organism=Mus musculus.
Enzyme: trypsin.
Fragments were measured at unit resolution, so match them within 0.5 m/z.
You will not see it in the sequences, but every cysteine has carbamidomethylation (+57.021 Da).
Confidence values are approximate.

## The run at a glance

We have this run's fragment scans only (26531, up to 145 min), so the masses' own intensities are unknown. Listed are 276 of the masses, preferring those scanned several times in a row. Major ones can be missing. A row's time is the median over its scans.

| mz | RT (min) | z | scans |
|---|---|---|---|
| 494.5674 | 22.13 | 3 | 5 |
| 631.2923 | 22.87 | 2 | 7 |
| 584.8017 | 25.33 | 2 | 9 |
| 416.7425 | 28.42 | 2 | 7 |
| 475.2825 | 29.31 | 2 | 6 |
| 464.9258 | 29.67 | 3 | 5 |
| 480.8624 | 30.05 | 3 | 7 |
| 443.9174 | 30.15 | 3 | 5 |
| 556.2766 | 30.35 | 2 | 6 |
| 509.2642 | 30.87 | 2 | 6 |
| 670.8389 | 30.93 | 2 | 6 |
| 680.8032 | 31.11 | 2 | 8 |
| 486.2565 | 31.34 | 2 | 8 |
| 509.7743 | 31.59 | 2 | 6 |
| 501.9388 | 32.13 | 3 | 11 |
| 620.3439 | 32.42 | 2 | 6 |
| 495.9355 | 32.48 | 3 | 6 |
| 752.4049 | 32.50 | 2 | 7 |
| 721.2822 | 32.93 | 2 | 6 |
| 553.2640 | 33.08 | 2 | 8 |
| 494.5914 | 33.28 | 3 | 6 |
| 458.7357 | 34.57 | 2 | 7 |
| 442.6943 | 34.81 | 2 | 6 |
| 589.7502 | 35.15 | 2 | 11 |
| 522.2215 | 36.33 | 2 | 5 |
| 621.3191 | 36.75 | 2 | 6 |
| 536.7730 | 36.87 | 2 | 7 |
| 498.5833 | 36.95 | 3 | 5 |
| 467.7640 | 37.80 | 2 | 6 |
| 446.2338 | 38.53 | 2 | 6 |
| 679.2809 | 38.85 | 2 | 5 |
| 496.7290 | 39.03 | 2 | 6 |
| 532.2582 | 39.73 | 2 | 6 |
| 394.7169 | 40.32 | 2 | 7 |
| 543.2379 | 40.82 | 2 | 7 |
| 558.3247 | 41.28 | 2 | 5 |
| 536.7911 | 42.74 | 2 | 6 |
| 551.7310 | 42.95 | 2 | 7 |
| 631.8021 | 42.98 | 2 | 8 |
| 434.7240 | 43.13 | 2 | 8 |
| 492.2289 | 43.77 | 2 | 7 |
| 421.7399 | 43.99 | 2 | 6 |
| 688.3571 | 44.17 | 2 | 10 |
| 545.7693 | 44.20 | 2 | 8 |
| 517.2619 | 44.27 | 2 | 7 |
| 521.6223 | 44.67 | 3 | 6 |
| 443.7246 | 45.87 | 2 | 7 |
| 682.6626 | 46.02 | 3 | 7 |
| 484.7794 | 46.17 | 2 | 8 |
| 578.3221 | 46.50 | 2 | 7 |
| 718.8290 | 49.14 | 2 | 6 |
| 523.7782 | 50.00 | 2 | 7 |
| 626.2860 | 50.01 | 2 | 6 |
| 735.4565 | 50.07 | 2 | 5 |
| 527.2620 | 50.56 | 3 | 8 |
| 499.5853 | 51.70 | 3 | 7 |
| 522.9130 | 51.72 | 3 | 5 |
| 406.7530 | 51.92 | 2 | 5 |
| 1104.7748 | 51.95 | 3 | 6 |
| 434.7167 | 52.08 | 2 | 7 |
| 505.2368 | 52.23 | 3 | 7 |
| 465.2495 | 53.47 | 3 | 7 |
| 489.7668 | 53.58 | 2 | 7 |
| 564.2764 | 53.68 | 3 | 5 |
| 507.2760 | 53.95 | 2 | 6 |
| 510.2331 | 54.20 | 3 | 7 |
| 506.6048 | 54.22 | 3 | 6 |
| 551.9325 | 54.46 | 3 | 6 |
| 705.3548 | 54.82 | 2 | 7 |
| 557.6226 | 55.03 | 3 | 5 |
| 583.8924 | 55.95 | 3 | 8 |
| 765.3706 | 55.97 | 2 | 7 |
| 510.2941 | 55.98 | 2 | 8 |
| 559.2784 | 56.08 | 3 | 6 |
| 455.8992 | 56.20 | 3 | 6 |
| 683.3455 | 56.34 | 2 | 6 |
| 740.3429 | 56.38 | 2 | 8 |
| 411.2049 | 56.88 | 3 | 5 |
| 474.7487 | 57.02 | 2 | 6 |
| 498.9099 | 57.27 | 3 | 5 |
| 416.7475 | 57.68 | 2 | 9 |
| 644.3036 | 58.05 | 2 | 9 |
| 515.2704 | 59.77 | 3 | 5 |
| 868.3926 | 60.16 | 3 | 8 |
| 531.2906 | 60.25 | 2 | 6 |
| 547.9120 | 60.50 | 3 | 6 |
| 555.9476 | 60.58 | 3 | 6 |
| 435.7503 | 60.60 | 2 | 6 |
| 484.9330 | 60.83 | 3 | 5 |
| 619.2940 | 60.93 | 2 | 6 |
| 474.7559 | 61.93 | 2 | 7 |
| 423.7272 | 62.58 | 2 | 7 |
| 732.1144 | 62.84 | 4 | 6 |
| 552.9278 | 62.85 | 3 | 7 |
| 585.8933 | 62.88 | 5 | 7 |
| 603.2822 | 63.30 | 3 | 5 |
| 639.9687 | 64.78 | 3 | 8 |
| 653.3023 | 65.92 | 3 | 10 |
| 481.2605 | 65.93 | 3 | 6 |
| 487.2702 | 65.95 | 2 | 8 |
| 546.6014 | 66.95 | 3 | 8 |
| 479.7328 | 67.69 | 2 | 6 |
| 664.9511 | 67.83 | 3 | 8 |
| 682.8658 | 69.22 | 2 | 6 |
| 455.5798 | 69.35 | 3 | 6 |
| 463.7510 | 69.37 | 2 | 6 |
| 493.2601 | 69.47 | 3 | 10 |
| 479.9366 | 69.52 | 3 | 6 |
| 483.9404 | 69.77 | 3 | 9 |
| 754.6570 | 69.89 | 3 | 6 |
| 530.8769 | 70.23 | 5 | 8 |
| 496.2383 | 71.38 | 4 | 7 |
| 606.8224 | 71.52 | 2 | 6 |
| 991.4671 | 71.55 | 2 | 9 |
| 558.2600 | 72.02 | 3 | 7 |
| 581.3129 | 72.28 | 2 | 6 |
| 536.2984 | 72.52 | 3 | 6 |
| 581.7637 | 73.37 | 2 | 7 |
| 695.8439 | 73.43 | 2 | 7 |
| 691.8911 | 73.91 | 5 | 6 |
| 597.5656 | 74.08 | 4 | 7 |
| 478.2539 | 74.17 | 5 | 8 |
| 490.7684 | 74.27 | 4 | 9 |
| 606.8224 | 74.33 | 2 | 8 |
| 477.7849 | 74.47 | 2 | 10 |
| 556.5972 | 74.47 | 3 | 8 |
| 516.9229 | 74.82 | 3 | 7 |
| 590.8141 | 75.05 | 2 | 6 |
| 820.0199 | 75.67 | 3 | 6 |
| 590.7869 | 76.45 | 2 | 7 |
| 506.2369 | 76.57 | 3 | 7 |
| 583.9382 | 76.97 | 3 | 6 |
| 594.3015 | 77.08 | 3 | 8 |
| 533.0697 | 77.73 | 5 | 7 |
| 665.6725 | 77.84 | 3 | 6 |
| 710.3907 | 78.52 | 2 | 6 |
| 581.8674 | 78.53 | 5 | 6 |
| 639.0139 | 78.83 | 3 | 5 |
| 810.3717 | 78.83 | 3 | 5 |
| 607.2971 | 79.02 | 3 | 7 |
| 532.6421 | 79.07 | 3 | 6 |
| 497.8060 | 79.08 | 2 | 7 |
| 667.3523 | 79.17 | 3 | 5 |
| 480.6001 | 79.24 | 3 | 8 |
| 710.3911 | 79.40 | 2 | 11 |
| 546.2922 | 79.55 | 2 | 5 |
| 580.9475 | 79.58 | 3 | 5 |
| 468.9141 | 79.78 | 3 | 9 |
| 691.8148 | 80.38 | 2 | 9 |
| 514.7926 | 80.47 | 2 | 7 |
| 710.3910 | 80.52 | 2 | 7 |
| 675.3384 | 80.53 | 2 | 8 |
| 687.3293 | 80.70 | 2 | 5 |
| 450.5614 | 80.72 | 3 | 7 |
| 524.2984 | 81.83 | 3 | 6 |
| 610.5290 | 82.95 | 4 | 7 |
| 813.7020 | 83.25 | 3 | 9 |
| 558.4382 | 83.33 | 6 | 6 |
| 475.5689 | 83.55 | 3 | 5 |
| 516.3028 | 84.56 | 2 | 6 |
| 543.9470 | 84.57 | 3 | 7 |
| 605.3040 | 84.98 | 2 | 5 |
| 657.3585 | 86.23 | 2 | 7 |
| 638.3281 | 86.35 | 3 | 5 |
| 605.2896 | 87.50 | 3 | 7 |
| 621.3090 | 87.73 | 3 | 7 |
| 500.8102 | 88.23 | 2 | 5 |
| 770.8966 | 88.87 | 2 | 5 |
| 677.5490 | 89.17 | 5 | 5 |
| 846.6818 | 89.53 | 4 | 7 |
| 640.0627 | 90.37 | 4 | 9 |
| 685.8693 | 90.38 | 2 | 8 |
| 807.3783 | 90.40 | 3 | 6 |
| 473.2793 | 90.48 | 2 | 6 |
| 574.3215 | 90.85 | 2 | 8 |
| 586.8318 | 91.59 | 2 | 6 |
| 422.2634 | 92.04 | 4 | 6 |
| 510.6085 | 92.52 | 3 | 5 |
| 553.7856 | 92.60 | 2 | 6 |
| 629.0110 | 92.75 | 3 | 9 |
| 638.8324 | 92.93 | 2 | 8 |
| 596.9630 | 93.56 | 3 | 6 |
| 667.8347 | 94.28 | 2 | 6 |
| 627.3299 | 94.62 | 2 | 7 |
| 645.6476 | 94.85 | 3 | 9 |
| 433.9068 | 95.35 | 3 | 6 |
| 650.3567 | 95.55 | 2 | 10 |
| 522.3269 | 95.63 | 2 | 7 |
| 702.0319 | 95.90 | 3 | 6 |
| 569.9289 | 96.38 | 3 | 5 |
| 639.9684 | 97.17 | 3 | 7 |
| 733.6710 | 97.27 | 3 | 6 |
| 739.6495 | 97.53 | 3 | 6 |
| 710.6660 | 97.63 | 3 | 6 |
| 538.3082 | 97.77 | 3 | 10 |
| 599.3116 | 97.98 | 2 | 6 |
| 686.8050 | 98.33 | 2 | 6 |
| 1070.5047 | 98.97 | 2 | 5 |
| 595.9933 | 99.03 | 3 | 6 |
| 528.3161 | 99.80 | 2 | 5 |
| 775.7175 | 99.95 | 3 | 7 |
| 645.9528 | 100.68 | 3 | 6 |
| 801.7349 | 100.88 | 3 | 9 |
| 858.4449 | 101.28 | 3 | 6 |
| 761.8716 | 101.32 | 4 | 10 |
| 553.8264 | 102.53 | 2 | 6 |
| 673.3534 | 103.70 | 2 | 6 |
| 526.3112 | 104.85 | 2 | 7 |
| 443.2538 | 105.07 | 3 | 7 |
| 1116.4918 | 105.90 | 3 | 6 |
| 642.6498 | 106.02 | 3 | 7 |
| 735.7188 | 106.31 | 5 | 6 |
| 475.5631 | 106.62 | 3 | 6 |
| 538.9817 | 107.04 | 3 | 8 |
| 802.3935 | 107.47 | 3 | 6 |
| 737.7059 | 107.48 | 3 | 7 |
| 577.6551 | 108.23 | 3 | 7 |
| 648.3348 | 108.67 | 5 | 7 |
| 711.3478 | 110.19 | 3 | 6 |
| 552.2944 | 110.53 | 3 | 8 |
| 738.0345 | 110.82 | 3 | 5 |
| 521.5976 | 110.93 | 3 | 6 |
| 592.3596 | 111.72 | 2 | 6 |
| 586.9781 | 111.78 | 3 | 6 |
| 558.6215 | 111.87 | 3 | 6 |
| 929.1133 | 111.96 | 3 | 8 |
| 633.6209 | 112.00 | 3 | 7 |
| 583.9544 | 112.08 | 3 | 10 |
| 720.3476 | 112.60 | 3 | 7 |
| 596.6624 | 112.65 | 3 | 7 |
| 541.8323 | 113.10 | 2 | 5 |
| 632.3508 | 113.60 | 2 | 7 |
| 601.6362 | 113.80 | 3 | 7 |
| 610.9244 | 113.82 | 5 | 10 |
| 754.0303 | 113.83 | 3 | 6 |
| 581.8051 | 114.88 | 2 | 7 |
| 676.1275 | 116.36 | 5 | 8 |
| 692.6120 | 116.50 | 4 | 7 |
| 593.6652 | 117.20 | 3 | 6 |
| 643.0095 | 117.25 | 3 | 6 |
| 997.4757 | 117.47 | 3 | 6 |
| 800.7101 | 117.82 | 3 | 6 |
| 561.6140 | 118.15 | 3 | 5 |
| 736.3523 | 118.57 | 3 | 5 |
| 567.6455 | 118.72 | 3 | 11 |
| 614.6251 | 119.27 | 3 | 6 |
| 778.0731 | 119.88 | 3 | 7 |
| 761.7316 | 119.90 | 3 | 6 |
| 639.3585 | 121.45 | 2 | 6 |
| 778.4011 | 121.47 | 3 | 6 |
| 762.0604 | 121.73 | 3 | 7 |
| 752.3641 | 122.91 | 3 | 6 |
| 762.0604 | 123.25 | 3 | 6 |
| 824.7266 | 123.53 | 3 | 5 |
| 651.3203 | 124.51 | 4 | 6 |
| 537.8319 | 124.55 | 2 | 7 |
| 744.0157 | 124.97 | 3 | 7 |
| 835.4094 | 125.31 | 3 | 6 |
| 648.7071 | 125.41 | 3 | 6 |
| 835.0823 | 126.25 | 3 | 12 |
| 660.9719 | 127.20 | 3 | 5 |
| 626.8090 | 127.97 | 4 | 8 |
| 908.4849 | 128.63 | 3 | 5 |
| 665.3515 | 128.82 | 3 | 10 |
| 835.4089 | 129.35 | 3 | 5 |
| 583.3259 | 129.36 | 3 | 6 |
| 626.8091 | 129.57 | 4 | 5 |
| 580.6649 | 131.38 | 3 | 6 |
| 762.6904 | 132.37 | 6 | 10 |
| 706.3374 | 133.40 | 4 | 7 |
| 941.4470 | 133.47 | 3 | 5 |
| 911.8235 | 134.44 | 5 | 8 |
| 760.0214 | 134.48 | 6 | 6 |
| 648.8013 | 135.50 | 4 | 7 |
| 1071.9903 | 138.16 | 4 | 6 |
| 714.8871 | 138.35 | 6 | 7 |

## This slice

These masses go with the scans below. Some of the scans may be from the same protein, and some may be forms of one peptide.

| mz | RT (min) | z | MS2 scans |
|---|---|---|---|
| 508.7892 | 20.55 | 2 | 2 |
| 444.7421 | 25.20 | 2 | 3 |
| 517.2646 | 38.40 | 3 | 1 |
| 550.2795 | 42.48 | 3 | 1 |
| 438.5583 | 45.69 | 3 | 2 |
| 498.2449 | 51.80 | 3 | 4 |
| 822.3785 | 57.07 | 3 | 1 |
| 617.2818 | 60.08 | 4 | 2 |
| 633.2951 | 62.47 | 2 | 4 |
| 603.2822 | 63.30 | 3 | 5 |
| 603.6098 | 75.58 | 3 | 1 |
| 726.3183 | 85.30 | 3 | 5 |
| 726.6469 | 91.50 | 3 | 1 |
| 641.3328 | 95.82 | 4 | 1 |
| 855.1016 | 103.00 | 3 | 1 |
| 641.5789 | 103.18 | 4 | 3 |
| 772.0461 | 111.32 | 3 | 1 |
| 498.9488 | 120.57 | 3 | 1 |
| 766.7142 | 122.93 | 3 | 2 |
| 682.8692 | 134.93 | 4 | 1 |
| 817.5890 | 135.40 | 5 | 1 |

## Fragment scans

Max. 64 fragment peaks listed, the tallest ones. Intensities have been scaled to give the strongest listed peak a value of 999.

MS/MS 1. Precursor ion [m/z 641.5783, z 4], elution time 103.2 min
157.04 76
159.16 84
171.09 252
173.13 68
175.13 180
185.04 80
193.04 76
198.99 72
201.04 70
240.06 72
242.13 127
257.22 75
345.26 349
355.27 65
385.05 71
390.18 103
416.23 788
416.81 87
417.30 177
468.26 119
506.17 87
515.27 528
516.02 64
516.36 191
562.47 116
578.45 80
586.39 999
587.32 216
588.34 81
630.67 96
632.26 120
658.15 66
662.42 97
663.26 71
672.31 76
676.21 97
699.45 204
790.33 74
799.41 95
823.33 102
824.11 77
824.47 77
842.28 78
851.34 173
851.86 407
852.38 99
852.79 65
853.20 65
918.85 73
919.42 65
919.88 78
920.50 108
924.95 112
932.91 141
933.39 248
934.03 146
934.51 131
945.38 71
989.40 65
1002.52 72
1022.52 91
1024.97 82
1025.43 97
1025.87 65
Putative peptide: SSKSN[Deamidated]GLDCVNRPVEGYLAVAAVR [very likely]
Source protein: Lactotransferrin (Ltf, P08071)
Fragment assignments: {"y3 2+": 173.13, "y1 or b2": 175.13, "y2-NH3": 257.22, "y3": 345.26, "b4": 390.18, "y4": 416.23, "y5": 515.27, "y6": 586.39, "y6 iso1": 587.32, "y17 3+": 630.67, "y7": 699.45, "b8": 790.33, "b15 2+": 823.33, "b16 2+": 851.86, "y9": 919.42, "b17 2+": 932.91, "b18 2+": 989.40, "b19 2+": 1025.43}

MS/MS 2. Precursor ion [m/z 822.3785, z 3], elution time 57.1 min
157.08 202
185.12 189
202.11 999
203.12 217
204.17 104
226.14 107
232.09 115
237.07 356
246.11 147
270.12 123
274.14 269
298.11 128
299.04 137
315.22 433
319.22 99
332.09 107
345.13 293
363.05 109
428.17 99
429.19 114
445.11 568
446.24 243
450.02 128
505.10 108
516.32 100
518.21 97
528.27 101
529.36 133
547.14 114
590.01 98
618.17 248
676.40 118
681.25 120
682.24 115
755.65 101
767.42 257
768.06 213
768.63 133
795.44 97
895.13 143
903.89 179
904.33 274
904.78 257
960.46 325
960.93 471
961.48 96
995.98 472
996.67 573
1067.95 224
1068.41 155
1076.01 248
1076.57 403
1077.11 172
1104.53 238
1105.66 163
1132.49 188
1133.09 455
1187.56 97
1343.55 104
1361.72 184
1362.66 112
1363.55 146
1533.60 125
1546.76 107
Putative peptide: SNLCALCIGDEKGENKCAPNSK [near certain]
Source protein: Lactotransferrin (Ltf, P08071)
Fragment assignments: {"b2-NH3": 185.12, "b2": 202.11, "b3-NH3": 298.11, "b3": 315.22, "y4": 445.11, "y5": 516.32, "b5-H2O": 528.27, "y6": 676.40, "b12 2+ or y12 2+": 681.25, "y20 3+": 755.65, "y14 2+": 767.42, "y16 2+": 903.89, "y17 2+": 960.93, "y18 2+": 995.98, "y19 2+": 1076.01, "y10 or b10": 1104.53, "y20 2+": 1132.49, "y12 or b12": 1361.72, "y14": 1533.60}

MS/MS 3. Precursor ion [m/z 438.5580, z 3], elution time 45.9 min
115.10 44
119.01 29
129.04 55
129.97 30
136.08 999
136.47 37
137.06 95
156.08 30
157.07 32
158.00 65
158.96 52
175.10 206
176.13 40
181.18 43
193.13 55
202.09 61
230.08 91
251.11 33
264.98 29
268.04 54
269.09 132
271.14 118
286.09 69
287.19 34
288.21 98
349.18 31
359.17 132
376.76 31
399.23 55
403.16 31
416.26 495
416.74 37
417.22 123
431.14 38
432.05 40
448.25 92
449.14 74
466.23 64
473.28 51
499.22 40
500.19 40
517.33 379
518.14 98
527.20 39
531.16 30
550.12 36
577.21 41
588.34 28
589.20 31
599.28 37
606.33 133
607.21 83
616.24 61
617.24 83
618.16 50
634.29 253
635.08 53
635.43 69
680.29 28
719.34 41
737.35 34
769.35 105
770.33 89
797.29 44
Putative peptide: ERYQGYTGALR [near certain]
Source protein: Lactotransferrin (Ltf, P08071)
Fragment assignments: {"imm(Y)": 136.08, "y1-H2O": 157.07, "y1": 175.10, "b2-NH3": 269.09, "y2-NH3": 271.14, "b2": 286.09, "y2": 288.21, "y3": 359.17, "y4": 416.26, "y5": 517.33, "y5 iso1": 518.14, "b4": 577.21, "b5-H2O": 616.24, "b5-NH3": 617.24, "b5": 634.29, "y6": 680.29, "y7": 737.35, "b6": 797.29}

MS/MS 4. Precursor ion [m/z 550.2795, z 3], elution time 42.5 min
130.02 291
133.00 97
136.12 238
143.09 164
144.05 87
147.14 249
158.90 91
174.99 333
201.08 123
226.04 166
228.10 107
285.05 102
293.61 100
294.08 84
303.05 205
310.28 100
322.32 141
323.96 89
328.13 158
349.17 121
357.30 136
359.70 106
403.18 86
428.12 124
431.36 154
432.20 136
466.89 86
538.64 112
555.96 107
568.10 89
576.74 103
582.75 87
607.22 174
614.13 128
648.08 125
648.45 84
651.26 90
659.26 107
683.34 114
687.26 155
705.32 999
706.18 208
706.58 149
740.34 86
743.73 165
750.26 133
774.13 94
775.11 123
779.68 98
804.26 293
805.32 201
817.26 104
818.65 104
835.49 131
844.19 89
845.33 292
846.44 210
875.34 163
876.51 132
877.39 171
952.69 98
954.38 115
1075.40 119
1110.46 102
Putative peptide: ARVTWCAVGSEEKR [near certain]
Source protein: Lactotransferrin (Ltf, P08071)
Fragment assignments: {"imm(W)": 158.90, "y1": 174.99, "b2": 228.10, "y2": 303.05, "b4": 428.12, "y3": 432.20, "y5": 648.08, "y6-H2O": 687.26, "y6": 705.32, "y6 iso1": 706.18, "y7": 804.26, "b7": 845.33, "y8": 875.34}

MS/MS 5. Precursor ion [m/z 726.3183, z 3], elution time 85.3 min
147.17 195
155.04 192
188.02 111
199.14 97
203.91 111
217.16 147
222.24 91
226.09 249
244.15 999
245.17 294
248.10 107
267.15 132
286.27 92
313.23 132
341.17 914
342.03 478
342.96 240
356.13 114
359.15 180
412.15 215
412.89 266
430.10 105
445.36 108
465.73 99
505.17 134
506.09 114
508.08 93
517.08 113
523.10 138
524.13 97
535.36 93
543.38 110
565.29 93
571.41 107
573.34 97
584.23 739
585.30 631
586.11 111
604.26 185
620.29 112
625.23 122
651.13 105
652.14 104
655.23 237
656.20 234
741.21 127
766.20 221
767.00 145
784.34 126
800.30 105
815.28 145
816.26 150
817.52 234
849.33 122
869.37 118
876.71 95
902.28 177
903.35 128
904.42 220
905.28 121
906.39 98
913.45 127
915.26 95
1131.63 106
Putative peptide: SCKFNEFFSQSCAPGADPK [near certain]
Source protein: Lactotransferrin (Ltf, P08071)
Fragment assignments: {"y1": 147.17, "y2-H2O": 226.09, "y2": 244.15, "b2": 248.10, "y3-H2O": 341.17, "y3": 359.15, "y4-H2O": 412.15, "y4": 430.10, "b4-H2O": 505.17, "b4": 523.10, "b9-H2O 2+": 565.29, "y6": 584.23, "y7": 655.23, "b6": 766.20, "y8": 815.28, "y9": 902.28, "y9 iso1": 903.35, "b7": 913.45}

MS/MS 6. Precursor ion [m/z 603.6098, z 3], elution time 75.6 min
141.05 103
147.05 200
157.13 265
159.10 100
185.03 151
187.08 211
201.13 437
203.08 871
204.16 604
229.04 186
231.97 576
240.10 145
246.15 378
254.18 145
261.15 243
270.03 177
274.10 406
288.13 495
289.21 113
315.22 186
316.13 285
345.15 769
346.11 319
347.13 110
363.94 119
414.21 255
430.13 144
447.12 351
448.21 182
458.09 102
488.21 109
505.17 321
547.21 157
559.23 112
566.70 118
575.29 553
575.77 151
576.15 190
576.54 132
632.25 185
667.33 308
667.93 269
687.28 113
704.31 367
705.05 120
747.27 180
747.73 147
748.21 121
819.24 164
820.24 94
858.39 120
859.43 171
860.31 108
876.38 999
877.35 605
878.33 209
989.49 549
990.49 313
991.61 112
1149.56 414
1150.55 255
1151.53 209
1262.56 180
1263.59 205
Putative peptide: SN[Deamidated]LCALCIGDEKGENK [near certain]
Source protein: Lactotransferrin (Ltf, P08071)
Fragment assignments: {"y1": 147.05, "b2-H2O": 185.03, "b2": 203.08, "y2": 261.15, "a3": 288.13, "b3": 316.13, "y4": 447.12, "b4-H2O or b8-H2O 2+": 458.09, "b5": 547.21, "y5": 575.29, "y11 2+ or a6": 632.25, "y12 2+": 667.33, "y6-NH3": 687.28, "y6": 704.31, "y13 2+": 747.27, "y7": 819.24, "y8-H2O": 858.39, "y8": 876.38, "y8 iso1": 877.35, "y9": 989.49, "y9 iso1": 990.49, "y10": 1149.56, "y10 iso1": 1150.55, "y11": 1262.56}

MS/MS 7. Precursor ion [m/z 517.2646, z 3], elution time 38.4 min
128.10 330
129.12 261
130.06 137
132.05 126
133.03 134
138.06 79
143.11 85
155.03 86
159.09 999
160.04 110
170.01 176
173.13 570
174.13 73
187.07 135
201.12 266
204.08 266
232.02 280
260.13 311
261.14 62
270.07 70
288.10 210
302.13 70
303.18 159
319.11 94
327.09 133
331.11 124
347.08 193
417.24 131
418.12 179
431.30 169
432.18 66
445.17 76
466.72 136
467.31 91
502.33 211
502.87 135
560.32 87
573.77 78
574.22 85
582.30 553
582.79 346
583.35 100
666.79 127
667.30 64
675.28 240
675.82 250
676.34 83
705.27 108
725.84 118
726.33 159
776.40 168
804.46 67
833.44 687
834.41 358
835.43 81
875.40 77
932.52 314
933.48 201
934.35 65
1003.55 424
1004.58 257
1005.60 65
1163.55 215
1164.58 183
Putative peptide: VTWCAVGSEEKRK [near certain]
Source protein: Lactotransferrin (Ltf, P08071)
Fragment assignments: {"imm(W)": 159.09, "a2": 173.13, "b2": 201.12, "y2": 303.18, "y7 2+": 417.24, "y3": 431.30, "y3 iso1": 432.18, "y8 2+": 466.72, "y9 2+": 502.33, "y4": 560.32, "y10 2+": 582.30, "y11 2+": 675.82, "y12 2+": 726.33, "y6": 776.40, "y7": 833.44, "y7 iso1": 834.41, "y8": 932.52, "y8 iso1": 933.48, "y9": 1003.55, "y9 iso1": 1004.58, "y10": 1163.55, "y10 iso1": 1164.58}

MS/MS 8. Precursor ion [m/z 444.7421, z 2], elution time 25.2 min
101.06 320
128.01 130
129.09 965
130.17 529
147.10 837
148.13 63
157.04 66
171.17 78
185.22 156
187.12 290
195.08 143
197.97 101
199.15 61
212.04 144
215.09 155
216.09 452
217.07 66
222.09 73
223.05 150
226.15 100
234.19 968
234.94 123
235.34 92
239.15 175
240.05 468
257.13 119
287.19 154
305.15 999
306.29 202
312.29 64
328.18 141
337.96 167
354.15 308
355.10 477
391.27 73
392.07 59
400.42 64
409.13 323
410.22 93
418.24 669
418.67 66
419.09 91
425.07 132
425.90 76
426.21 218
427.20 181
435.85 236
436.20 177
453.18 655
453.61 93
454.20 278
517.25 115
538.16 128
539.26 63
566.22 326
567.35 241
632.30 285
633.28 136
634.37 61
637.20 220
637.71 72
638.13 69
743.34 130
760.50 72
Putative peptide: QQDVIASK [near certain]
Source protein: Lactotransferrin (Ltf, P08071)
Fragment assignments: {"a1": 101.06, "y1-H2O": 129.09, "y1": 147.10, "y2": 234.19, "b2-H2O": 239.15, "b2-NH3": 240.05, "b2": 257.13, "y3-H2O": 287.19, "y3": 305.15, "b3-H2O": 354.15, "b3-NH3": 355.10, "y4": 418.24, "parent-H2O 2+": 435.85, "b4-H2O": 453.18, "y5": 517.25, "b5-H2O": 566.22, "y6": 632.30, "y6 iso1": 633.28, "y7-NH3": 743.34, "y7": 760.50}

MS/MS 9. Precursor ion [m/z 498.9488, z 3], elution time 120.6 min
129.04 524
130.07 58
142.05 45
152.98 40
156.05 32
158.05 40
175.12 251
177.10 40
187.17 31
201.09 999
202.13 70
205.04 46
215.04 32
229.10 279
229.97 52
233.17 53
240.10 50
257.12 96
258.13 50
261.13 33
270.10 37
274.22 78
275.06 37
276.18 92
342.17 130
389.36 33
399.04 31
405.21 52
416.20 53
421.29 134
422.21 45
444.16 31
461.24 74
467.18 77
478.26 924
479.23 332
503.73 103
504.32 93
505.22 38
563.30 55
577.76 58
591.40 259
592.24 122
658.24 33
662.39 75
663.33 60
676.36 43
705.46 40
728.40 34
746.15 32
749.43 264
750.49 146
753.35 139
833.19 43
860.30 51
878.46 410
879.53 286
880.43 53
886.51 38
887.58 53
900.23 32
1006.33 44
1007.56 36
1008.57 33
Putative peptide: DLLFKESAIGFVR [near certain]
Source protein: Lactotransferrin (Ltf, P08071)
Fragment assignments: {"y1-NH3": 158.05, "y1": 175.12, "a2": 201.09, "b2": 229.10, "y2-NH3": 257.12, "y2": 274.22, "b3": 342.17, "y3": 421.29, "y3 iso1": 422.21, "y4": 478.26, "y4 iso1": 479.23, "y9 2+": 503.73, "y5": 591.40, "y5 iso1": 592.24, "y6": 662.39, "b6-H2O": 728.40, "y7": 749.43, "y7 iso1": 750.49, "y8": 878.46, "y8 iso1": 879.53, "b8-H2O": 886.51}

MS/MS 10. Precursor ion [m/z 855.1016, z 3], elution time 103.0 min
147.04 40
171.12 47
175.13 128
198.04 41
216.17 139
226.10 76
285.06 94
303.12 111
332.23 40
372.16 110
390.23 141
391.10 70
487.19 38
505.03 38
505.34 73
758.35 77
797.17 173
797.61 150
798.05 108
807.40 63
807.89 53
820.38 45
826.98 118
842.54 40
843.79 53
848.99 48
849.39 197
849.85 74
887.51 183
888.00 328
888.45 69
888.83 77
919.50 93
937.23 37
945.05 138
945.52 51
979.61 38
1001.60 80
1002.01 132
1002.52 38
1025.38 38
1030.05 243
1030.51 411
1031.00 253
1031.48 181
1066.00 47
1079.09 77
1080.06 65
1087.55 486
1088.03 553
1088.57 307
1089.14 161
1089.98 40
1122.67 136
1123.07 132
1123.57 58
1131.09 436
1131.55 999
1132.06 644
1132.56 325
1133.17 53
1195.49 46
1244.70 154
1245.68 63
Putative peptide: SSKSN[Deamidated]GLDCVNRPVEGYLAVAAVR [very likely]
Source protein: Lactotransferrin (Ltf, P08071)
Fragment assignments: {"a2": 147.04, "y1 or b2": 175.13, "b3": 303.12, "b4-H2O": 372.16, "b4": 390.23, "b5-H2O": 487.19, "b5": 505.34, "y22 3+ or b23 3+": 797.17, "y15 2+": 807.40, "b16-H2O 2+": 842.54, "parent-H2O 3+": 849.39, "y16 2+": 887.51, "y9": 919.50, "y17 2+": 945.05, "y18 2+": 1002.01, "y19 2+": 1030.51, "y20 2+": 1088.03, "y21 2+": 1131.55, "y12": 1244.70, "y12 iso1": 1245.68}

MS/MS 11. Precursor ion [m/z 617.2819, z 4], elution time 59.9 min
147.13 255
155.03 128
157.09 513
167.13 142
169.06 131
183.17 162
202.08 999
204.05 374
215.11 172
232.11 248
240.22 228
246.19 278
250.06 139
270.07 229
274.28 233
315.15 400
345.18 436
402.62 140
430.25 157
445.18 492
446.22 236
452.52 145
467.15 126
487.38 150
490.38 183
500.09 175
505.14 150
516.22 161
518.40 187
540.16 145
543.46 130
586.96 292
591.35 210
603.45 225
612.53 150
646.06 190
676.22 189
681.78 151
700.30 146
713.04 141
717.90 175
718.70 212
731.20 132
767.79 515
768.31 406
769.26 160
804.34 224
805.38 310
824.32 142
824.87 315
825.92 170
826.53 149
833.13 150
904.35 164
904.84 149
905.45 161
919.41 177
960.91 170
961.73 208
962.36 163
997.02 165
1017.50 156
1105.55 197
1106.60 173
Against scan 2, this peptide measures about 0.98 Da heavier. Recurring here: that scan's b2, b3, y4, y5, y6, y14 2+, y16 2+ and y17 2+.
Putative peptide: SNLCALCIGDEKGEN[Deamidated]KCAPNSK [near certain]
Source protein: Lactotransferrin (Ltf, P08071)
Fragment assignments: {"y1": 147.13, "b2": 202.08, "b3": 315.15, "y4": 445.18, "y5": 516.22, "y6": 676.22, "y12 2+ or b12 2+": 681.78, "y14 2+": 767.79, "y7": 804.34, "y15 2+": 824.87, "y16 2+": 904.35, "y8": 919.41, "y17 2+": 960.91, "y10": 1105.55, "y10 iso1": 1106.60}

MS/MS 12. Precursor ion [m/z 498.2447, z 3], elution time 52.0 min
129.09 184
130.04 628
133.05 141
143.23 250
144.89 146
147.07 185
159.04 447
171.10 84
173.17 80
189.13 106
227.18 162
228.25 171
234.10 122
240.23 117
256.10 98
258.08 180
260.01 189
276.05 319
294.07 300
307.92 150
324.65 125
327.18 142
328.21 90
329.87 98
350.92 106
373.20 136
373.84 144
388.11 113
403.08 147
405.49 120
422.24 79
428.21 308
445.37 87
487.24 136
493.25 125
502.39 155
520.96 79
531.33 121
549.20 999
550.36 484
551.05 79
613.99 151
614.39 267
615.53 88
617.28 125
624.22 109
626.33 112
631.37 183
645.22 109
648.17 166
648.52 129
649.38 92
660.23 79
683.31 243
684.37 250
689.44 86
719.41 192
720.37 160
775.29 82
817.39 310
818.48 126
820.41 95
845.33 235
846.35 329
Relative to scan 4, the neutral mass is about 156.10 Da lighter. The peaks in common include scan 4's b2, b4 and b7. Shifted by that mass: that scan's y2 to 147.07 (y1 here), y3 to 276.05 (y2 here), y6 to 549.20 (y5 here), y7 to 648.17 (y6 here), y8 to 719.41 (y7 here).
Putative peptide: ARVTWCAVGSEEK [near certain]
Source protein: Lactotransferrin (Ltf, P08071)
Fragment assignments: {"y1-H2O": 129.09, "y1": 147.07, "imm(W)": 159.04, "b2": 228.25, "y2-H2O": 258.08, "y2": 276.05, "b5 2+": 307.92, "y6 2+": 324.65, "b3": 327.18, "y3-NH3 or b6 2+": 388.11, "b4": 428.21, "y5": 549.20, "y5 iso1": 550.36, "b5": 614.39, "b5 iso1": 615.53, "y6": 648.17, "y7": 719.41, "b7": 845.33}

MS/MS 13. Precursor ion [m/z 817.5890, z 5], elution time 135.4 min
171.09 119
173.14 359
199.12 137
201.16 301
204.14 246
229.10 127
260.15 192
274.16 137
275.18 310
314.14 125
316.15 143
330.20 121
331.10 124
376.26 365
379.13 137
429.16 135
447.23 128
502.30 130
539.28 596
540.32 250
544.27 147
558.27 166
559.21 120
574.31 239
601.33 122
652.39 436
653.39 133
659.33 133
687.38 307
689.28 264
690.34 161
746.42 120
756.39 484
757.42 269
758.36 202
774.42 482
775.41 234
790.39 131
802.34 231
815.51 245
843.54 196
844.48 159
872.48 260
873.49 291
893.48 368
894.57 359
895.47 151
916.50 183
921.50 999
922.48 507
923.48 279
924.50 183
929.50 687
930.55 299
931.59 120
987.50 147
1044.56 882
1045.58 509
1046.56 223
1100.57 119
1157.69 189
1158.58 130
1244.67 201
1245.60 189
Putative peptide: GRVTCISFPTTEDCIVAIMKGDADAMSLDGGYIYTAGK [very likely]
Source protein: Lactotransferrin (Ltf, P08071)
Fragment assignments: {"y2": 204.14, "y3": 275.18, "y4": 376.26, "y5": 539.28, "y5 iso1": 540.32, "b5": 574.31, "y6": 652.39, "y6 iso1": 653.39, "b6": 687.38, "a7": 746.42, "b7-H2O": 756.39, "b7": 774.42, "b7 iso1": 775.41, "y7": 815.51, "y8": 872.48, "a8": 893.48, "b8": 921.50, "b8 iso1": 922.48, "y9": 929.50, "y9 iso1": 930.55, "y10": 1044.56, "y10 iso1": 1045.58, "y11": 1157.69, "y11 iso1": 1158.58, "y12": 1244.67, "y12 iso1": 1245.60}

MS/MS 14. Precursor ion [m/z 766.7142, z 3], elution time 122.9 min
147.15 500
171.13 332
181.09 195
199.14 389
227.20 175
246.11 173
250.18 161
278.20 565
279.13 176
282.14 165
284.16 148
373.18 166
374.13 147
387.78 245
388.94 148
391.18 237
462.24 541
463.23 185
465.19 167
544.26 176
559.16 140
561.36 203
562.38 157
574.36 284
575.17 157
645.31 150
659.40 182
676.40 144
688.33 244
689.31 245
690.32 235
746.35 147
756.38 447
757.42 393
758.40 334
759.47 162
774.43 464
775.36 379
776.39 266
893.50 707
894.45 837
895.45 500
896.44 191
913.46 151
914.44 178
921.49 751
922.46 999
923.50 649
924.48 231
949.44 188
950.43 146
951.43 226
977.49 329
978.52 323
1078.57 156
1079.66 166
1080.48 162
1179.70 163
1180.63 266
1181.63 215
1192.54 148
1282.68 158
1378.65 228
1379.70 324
Against scan 13, the neutral mass is about 1785.79 Da lighter. Recurring here: scan 13's b5, b7 and b8.
Putative peptide: GRVTCISFPTTEDCIVAIMK [near certain]
Source protein: Lactotransferrin (Ltf, P08071)
Fragment assignments: {"y1": 147.15, "y2": 278.20, "y3-H2O": 373.18, "b7 2+": 387.78, "y3": 391.18, "y4": 462.24, "y4 iso1": 463.23, "y5-NH3": 544.26, "y5": 561.36, "b5": 574.36, "a6": 659.40, "y12 2+": 689.31, "b7-H2O": 756.38, "b7": 774.43, "a8": 893.50, "b8": 921.49, "y8": 949.44, "y8 iso1": 950.43, "y9": 1078.57, "y10": 1179.70}

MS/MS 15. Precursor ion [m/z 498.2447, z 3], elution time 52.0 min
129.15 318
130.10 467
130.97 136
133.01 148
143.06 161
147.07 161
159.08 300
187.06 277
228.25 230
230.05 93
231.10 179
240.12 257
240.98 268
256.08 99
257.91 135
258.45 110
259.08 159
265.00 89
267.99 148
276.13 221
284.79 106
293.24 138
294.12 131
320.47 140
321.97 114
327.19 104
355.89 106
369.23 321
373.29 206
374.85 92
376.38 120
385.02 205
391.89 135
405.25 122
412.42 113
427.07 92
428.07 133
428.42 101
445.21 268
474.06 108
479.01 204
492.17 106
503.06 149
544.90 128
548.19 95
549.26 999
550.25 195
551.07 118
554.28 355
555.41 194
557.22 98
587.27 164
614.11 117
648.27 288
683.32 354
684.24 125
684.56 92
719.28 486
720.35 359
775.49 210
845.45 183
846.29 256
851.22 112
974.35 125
The same precursor as scan 12 and at about the same time. Shared peaks include that scan's b3, b7, y1, y2, y5, y6 and y7.
Putative peptide: ARVTWCAVGSEEK [near certain]
Source protein: Lactotransferrin (Ltf, P08071)
Fragment assignments: {"y1-H2O": 129.15, "y1-NH3": 130.10, "y1": 147.07, "imm(W)": 159.08, "y2-NH3": 259.08, "y2": 276.13, "b3": 327.19, "y3": 405.25, "y4": 492.17, "b10 2+": 544.90, "y5": 549.26, "y5 iso1": 550.25, "y6": 648.27, "y7": 719.28, "b7": 845.45}

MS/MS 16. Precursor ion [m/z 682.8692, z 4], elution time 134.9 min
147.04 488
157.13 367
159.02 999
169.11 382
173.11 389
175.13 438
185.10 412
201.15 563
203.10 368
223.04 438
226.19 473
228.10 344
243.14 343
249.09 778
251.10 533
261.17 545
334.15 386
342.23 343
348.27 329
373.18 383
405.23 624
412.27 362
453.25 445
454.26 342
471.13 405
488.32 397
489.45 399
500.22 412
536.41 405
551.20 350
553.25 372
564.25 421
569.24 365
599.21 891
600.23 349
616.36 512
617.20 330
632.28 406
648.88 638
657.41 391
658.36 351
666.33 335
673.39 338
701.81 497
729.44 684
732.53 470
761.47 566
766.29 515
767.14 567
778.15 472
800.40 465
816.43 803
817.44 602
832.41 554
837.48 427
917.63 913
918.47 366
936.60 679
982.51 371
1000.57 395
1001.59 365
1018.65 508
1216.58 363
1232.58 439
Putative peptide: VPQKVDVGLYLTFSYTTSIQNLNK [near certain]
Source protein: Lactotransferrin (Ltf, P08071)
Fragment assignments: {"y1": 147.04, "a2": 169.11, "y2-H2O": 243.14, "y2": 261.17, "b8 2+": 412.27, "b4": 453.25, "y4": 488.32, "y5": 616.36, "b12 2+": 657.41, "y6": 729.44, "y7": 816.43, "y8": 917.63, "y8 iso1": 918.47, "b9": 936.60, "y17 2+": 982.51, "b18 2+": 1000.57, "y9": 1018.65}

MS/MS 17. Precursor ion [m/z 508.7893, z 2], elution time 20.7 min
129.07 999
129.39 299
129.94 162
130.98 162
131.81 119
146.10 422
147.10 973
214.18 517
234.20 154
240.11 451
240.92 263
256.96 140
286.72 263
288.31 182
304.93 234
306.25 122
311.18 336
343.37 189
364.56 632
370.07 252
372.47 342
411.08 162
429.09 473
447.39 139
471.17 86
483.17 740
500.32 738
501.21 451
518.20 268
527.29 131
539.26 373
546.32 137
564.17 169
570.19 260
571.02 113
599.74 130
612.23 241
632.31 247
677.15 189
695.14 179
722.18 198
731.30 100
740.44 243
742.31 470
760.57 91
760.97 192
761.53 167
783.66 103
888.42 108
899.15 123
Relative to scan 8, the neutral mass is about 128.09 Da heavier. The peaks in common include that scan's y1, y2, y3, y6 and y7.
Putative peptide: KQQDVIASK [near certain]
Source protein: Lactotransferrin (Ltf, P08071)
Fragment assignments: {"y1-H2O": 129.07, "y1": 147.10, "y2": 234.20, "b2-NH3": 240.11, "b2": 256.96, "y3": 304.93, "y6": 632.31, "y7": 760.57, "y8": 888.42}

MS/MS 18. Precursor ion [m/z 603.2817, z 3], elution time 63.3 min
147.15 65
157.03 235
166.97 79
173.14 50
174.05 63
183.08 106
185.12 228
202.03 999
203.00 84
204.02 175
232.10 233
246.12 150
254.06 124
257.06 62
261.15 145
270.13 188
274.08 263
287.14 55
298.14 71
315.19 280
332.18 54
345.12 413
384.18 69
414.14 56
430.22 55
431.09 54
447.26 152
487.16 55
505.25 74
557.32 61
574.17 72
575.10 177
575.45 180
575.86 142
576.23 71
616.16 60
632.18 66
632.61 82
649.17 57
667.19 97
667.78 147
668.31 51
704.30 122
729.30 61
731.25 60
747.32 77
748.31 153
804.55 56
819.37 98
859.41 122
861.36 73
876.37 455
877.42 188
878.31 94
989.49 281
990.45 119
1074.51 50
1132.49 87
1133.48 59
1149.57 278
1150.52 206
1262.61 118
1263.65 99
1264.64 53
Against scan 6, the neutral mass is about 0.98 Da lighter. Shared peaks include that scan's y2, y4, y6, y8, y10, y11, y12 2+ and y13 2+.
Putative peptide: SNLCALCIGDEKGENK [near certain]
Source protein: Lactotransferrin (Ltf, P08071)
Fragment assignments: {"y1": 147.15, "a2": 174.05, "b2-NH3": 185.12, "b2": 202.03, "y2": 261.15, "a3": 287.14, "b3-NH3": 298.14, "b3": 315.19, "y4": 447.26, "y5-H2O": 557.32, "y10 2+ or y5": 575.45, "y12 2+": 667.78, "y6": 704.30, "y13 2+": 747.32, "y7 or b7": 819.37, "y8-NH3": 859.41, "y15 2+": 861.36, "y8": 876.37, "y8 iso1": 877.42, "y9 or b9": 989.49, "y10-NH3": 1132.49, "y10-NH3 iso1": 1133.48, "y10": 1149.57, "y10 iso1": 1150.52, "y11": 1262.61, "y11 iso1": 1263.65}

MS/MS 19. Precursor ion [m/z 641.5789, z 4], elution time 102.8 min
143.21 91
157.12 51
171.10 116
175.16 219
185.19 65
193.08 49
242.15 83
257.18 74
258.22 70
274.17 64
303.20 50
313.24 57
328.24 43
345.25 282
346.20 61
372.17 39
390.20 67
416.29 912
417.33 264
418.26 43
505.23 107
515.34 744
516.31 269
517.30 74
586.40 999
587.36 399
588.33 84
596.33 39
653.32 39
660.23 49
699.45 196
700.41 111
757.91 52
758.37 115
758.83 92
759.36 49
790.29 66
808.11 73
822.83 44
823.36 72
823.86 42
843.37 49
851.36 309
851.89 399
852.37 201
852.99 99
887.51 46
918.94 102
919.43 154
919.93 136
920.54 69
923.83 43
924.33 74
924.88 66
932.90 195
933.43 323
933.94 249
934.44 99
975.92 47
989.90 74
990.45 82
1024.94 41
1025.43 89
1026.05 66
The same precursor as scan 1 and at about the same time. Shared peaks include scan 1's b17 2+, b19 2+, y3, y4, y5, y6, y7 and y9.
Putative peptide: SSKSN[Deamidated]GLDCVNRPVEGYLAVAAVR [very likely]
Source protein: Lactotransferrin (Ltf, P08071)
Fragment assignments: {"y1": 175.16, "y2-NH3": 257.18, "y2": 274.17, "b3": 303.20, "y3-NH3": 328.24, "y3": 345.25, "b4-H2O": 372.17, "b4": 390.20, "y4": 416.29, "y4 iso1": 417.33, "b5": 505.23, "y5": 515.34, "y5 iso1": 516.31, "y6": 586.40, "y6 iso1": 587.36, "y7": 699.45, "y7 iso1": 700.41, "y14 2+": 757.91, "b14 2+": 758.83, "b8": 790.29, "b15 2+": 822.83, "b16 2+": 851.89, "y16 2+": 887.51, "y9": 919.43, "b17 2+": 932.90, "b19 2+": 1025.43}

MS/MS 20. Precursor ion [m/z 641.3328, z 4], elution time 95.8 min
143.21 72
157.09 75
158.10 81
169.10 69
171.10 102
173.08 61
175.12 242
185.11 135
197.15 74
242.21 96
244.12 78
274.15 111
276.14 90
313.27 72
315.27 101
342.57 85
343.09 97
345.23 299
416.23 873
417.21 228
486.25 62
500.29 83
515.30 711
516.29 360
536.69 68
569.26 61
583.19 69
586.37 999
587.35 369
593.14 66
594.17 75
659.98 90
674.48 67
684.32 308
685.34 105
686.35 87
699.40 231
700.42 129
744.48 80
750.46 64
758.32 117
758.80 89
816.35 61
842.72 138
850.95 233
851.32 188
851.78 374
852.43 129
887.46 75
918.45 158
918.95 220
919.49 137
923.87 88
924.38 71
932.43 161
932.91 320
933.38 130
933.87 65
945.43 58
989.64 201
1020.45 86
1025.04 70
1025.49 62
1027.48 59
Compared with scan 10, this peptide measures about 0.98 Da lighter. Shared peaks include scan 10's y9, y16 2+ and y17 2+.
Putative peptide: SSKSNGLDCVNRPVEGYLAVAAVR [near certain]
Source protein: Lactotransferrin (Ltf, P08071)
Fragment assignments: {"y1-NH3": 158.10, "y3 2+": 173.08, "y1": 175.12, "y2": 274.15, "y3": 345.23, "y4": 416.23, "y4 iso1": 417.21, "b5-H2O": 486.25, "y5": 515.30, "y6-NH3": 569.26, "y6": 586.37, "y6 iso1": 587.35, "b12 2+ or b18 3+": 659.98, "y7": 699.40, "y7 iso1": 700.42, "b14 2+ or y14 2+": 758.32, "b16 2+": 850.95, "y16 2+": 887.46, "y9": 919.49, "b17-NH3 2+ or b17-H2O 2+": 923.87, "b17 2+": 932.91, "y17 2+": 945.43, "a10": 1020.45}

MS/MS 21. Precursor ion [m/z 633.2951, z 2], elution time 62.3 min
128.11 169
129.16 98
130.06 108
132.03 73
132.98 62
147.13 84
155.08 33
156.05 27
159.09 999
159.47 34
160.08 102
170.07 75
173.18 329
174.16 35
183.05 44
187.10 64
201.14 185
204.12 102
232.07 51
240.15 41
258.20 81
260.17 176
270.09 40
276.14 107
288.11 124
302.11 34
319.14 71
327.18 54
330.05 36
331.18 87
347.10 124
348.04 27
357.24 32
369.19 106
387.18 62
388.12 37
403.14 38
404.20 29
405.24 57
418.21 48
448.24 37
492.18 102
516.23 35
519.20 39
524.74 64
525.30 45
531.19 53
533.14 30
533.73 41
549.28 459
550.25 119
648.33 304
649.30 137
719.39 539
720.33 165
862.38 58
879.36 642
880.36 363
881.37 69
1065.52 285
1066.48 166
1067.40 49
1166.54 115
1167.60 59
Relative to scan 12, this peptide measures about 227.14 Da lighter. The peaks in common include scan 12's y1, y2, y5, y6 and y7. Shifted by that mass: scan 12's b4 to 201.14 (b2 here).
Putative peptide: VTWCAVGSEEK [near certain]
Source protein: Lactotransferrin (Ltf, P08071)
Fragment assignments: {"y1-NH3": 130.06, "y1": 147.13, "imm(W)": 159.09, "a2": 173.18, "b2-H2O": 183.05, "b2": 201.14, "y2-H2O": 258.20, "y2": 276.14, "b3-H2O": 369.19, "y3": 405.24, "y4": 492.18, "a4": 519.20, "y5-H2O": 531.19, "y5": 549.28, "y5 iso1": 550.25, "y6": 648.33, "y6 iso1": 649.30, "y7": 719.39, "y7 iso1": 720.33, "y8-NH3": 862.38, "y8": 879.36, "y8 iso1": 880.36, "y9": 1065.52, "y9 iso1": 1066.48, "y10": 1166.54, "y10 iso1": 1167.60}

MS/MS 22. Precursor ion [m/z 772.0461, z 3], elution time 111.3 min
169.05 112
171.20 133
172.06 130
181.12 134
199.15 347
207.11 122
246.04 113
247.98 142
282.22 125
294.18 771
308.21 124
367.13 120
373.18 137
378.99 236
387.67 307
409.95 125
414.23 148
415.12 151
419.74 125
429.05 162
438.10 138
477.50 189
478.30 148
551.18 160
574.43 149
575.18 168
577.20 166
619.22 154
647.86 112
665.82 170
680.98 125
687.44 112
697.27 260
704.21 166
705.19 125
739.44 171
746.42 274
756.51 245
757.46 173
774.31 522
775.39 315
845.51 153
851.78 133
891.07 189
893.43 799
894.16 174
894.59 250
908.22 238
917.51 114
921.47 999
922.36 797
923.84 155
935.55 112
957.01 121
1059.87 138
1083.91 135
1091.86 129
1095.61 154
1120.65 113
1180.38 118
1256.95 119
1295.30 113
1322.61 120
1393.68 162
Relative to scan 14, the neutral mass is about 16.00 Da heavier. The peaks in common include scan 14's b5, b7, b7 2+ and b8. Shifted by that mass, divided by the ion's charge: that scan's y2 to 294.18, y4 to 478.30, y5 to 577.20, y12 2+ to 697.27.
Putative peptide: GRVTCISFPTTEDCIVAIM[Oxidation]K [very likely]
Source protein: Lactotransferrin (Ltf, P08071)
Fragment assignments: {"y2": 294.18, "b7 2+": 387.67, "b4": 414.23, "y4": 478.30, "b5": 574.43, "y5": 577.20, "b6": 687.44, "y12 2+": 697.27, "a7": 746.42, "b7": 774.31, "b7 iso1": 775.39, "a8": 893.43, "b8": 921.47, "y12": 1393.68}

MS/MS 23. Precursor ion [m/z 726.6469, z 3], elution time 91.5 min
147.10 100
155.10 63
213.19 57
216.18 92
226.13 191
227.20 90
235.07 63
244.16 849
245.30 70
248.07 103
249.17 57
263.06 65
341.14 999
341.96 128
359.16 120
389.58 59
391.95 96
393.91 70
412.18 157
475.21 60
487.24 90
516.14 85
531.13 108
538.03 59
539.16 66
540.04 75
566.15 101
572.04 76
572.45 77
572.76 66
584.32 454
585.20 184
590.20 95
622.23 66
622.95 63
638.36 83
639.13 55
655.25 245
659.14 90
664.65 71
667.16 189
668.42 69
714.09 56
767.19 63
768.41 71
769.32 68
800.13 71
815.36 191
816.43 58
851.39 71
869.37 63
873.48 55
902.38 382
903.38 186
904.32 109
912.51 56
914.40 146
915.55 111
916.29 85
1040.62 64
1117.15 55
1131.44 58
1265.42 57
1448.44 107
Against scan 5, this peptide measures about 0.99 Da heavier. Recurring here: that scan's b2, y1, y2, y3, y6, y7, y8 and y9.
Putative peptide: SCKFN[Deamidated]EFFSQSCAPGADPK [very likely]
Source protein: Lactotransferrin (Ltf, P08071)
Fragment assignments: {"y1": 147.10, "y2-H2O": 226.13, "y2": 244.16, "b2": 248.07, "y3-H2O": 341.14, "y3": 359.16, "y4-H2O": 412.18, "y5": 487.24, "y10 2+": 516.14, "b8 2+": 531.13, "y6": 584.32, "y6 iso1": 585.20, "y7": 655.25, "b6": 767.19, "y8": 815.36, "y8 iso1": 816.43, "y9": 902.38, "y9 iso1": 903.38, "b7": 914.40, "b9-NH3": 1131.44}

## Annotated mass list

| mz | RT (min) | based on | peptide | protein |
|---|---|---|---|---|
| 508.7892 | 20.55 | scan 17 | KQQDVIASK | Ltf |
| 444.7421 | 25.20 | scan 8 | QQDVIASK | Ltf |
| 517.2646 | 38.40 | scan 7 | VTWCAVGSEEKRK | Ltf |
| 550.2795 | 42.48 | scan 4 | ARVTWCAVGSEEKR | Ltf |
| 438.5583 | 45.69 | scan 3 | ERYQGYTGALR | Ltf |
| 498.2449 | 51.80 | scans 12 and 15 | ARVTWCAVGSEEK | Ltf |
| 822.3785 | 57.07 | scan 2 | SNLCALCIGDEKGENKCAPNSK | Ltf |
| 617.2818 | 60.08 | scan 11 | SNLCALCIGDEKGEN[Deamidated]KCAPNSK | Ltf |
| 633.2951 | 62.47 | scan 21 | VTWCAVGSEEK | Ltf |
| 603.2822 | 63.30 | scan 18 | SNLCALCIGDEKGENK | Ltf |
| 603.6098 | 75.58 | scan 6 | SN[Deamidated]LCALCIGDEKGENK | Ltf |
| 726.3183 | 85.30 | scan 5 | SCKFNEFFSQSCAPGADPK | Ltf |
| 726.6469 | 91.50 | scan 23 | SCKFN[Deamidated]EFFSQSCAPGADPK | Ltf |
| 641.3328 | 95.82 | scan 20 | SSKSNGLDCVNRPVEGYLAVAAVR | Ltf |
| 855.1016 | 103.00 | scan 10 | SSKSN[Deamidated]GLDCVNRPVEGYLAVAAVR | Ltf |
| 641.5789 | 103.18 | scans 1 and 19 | SSKSN[Deamidated]GLDCVNRPVEGYLAVAAVR | Ltf |
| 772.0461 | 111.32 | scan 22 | GRVTCISFPTTEDCIVAIM[Oxidation]K | Ltf |
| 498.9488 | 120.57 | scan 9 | DLLFKESAIGFVR | Ltf |
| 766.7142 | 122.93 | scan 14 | GRVTCISFPTTEDCIVAIMK | Ltf |
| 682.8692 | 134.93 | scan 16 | VPQKVDVGLYLTFSYTTSIQNLNK | Ltf |
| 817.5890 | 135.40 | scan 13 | GRVTCISFPTTEDCIVAIMKGDADAMSLDGGYIYTAGK | Ltf |

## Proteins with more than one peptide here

- Scans 1, 2, 3, 4, 5, 6, 7, 8, 9, 10, 11, 12, 13, 14, 15, 16, 17, 18, 19, 20, 21, 22 and 23: 15 peptides of Lactotransferrin (Ltf, P08071). These scans cover residues 315-375, 385-422, 435-458 and 498-549 of its 707 residues.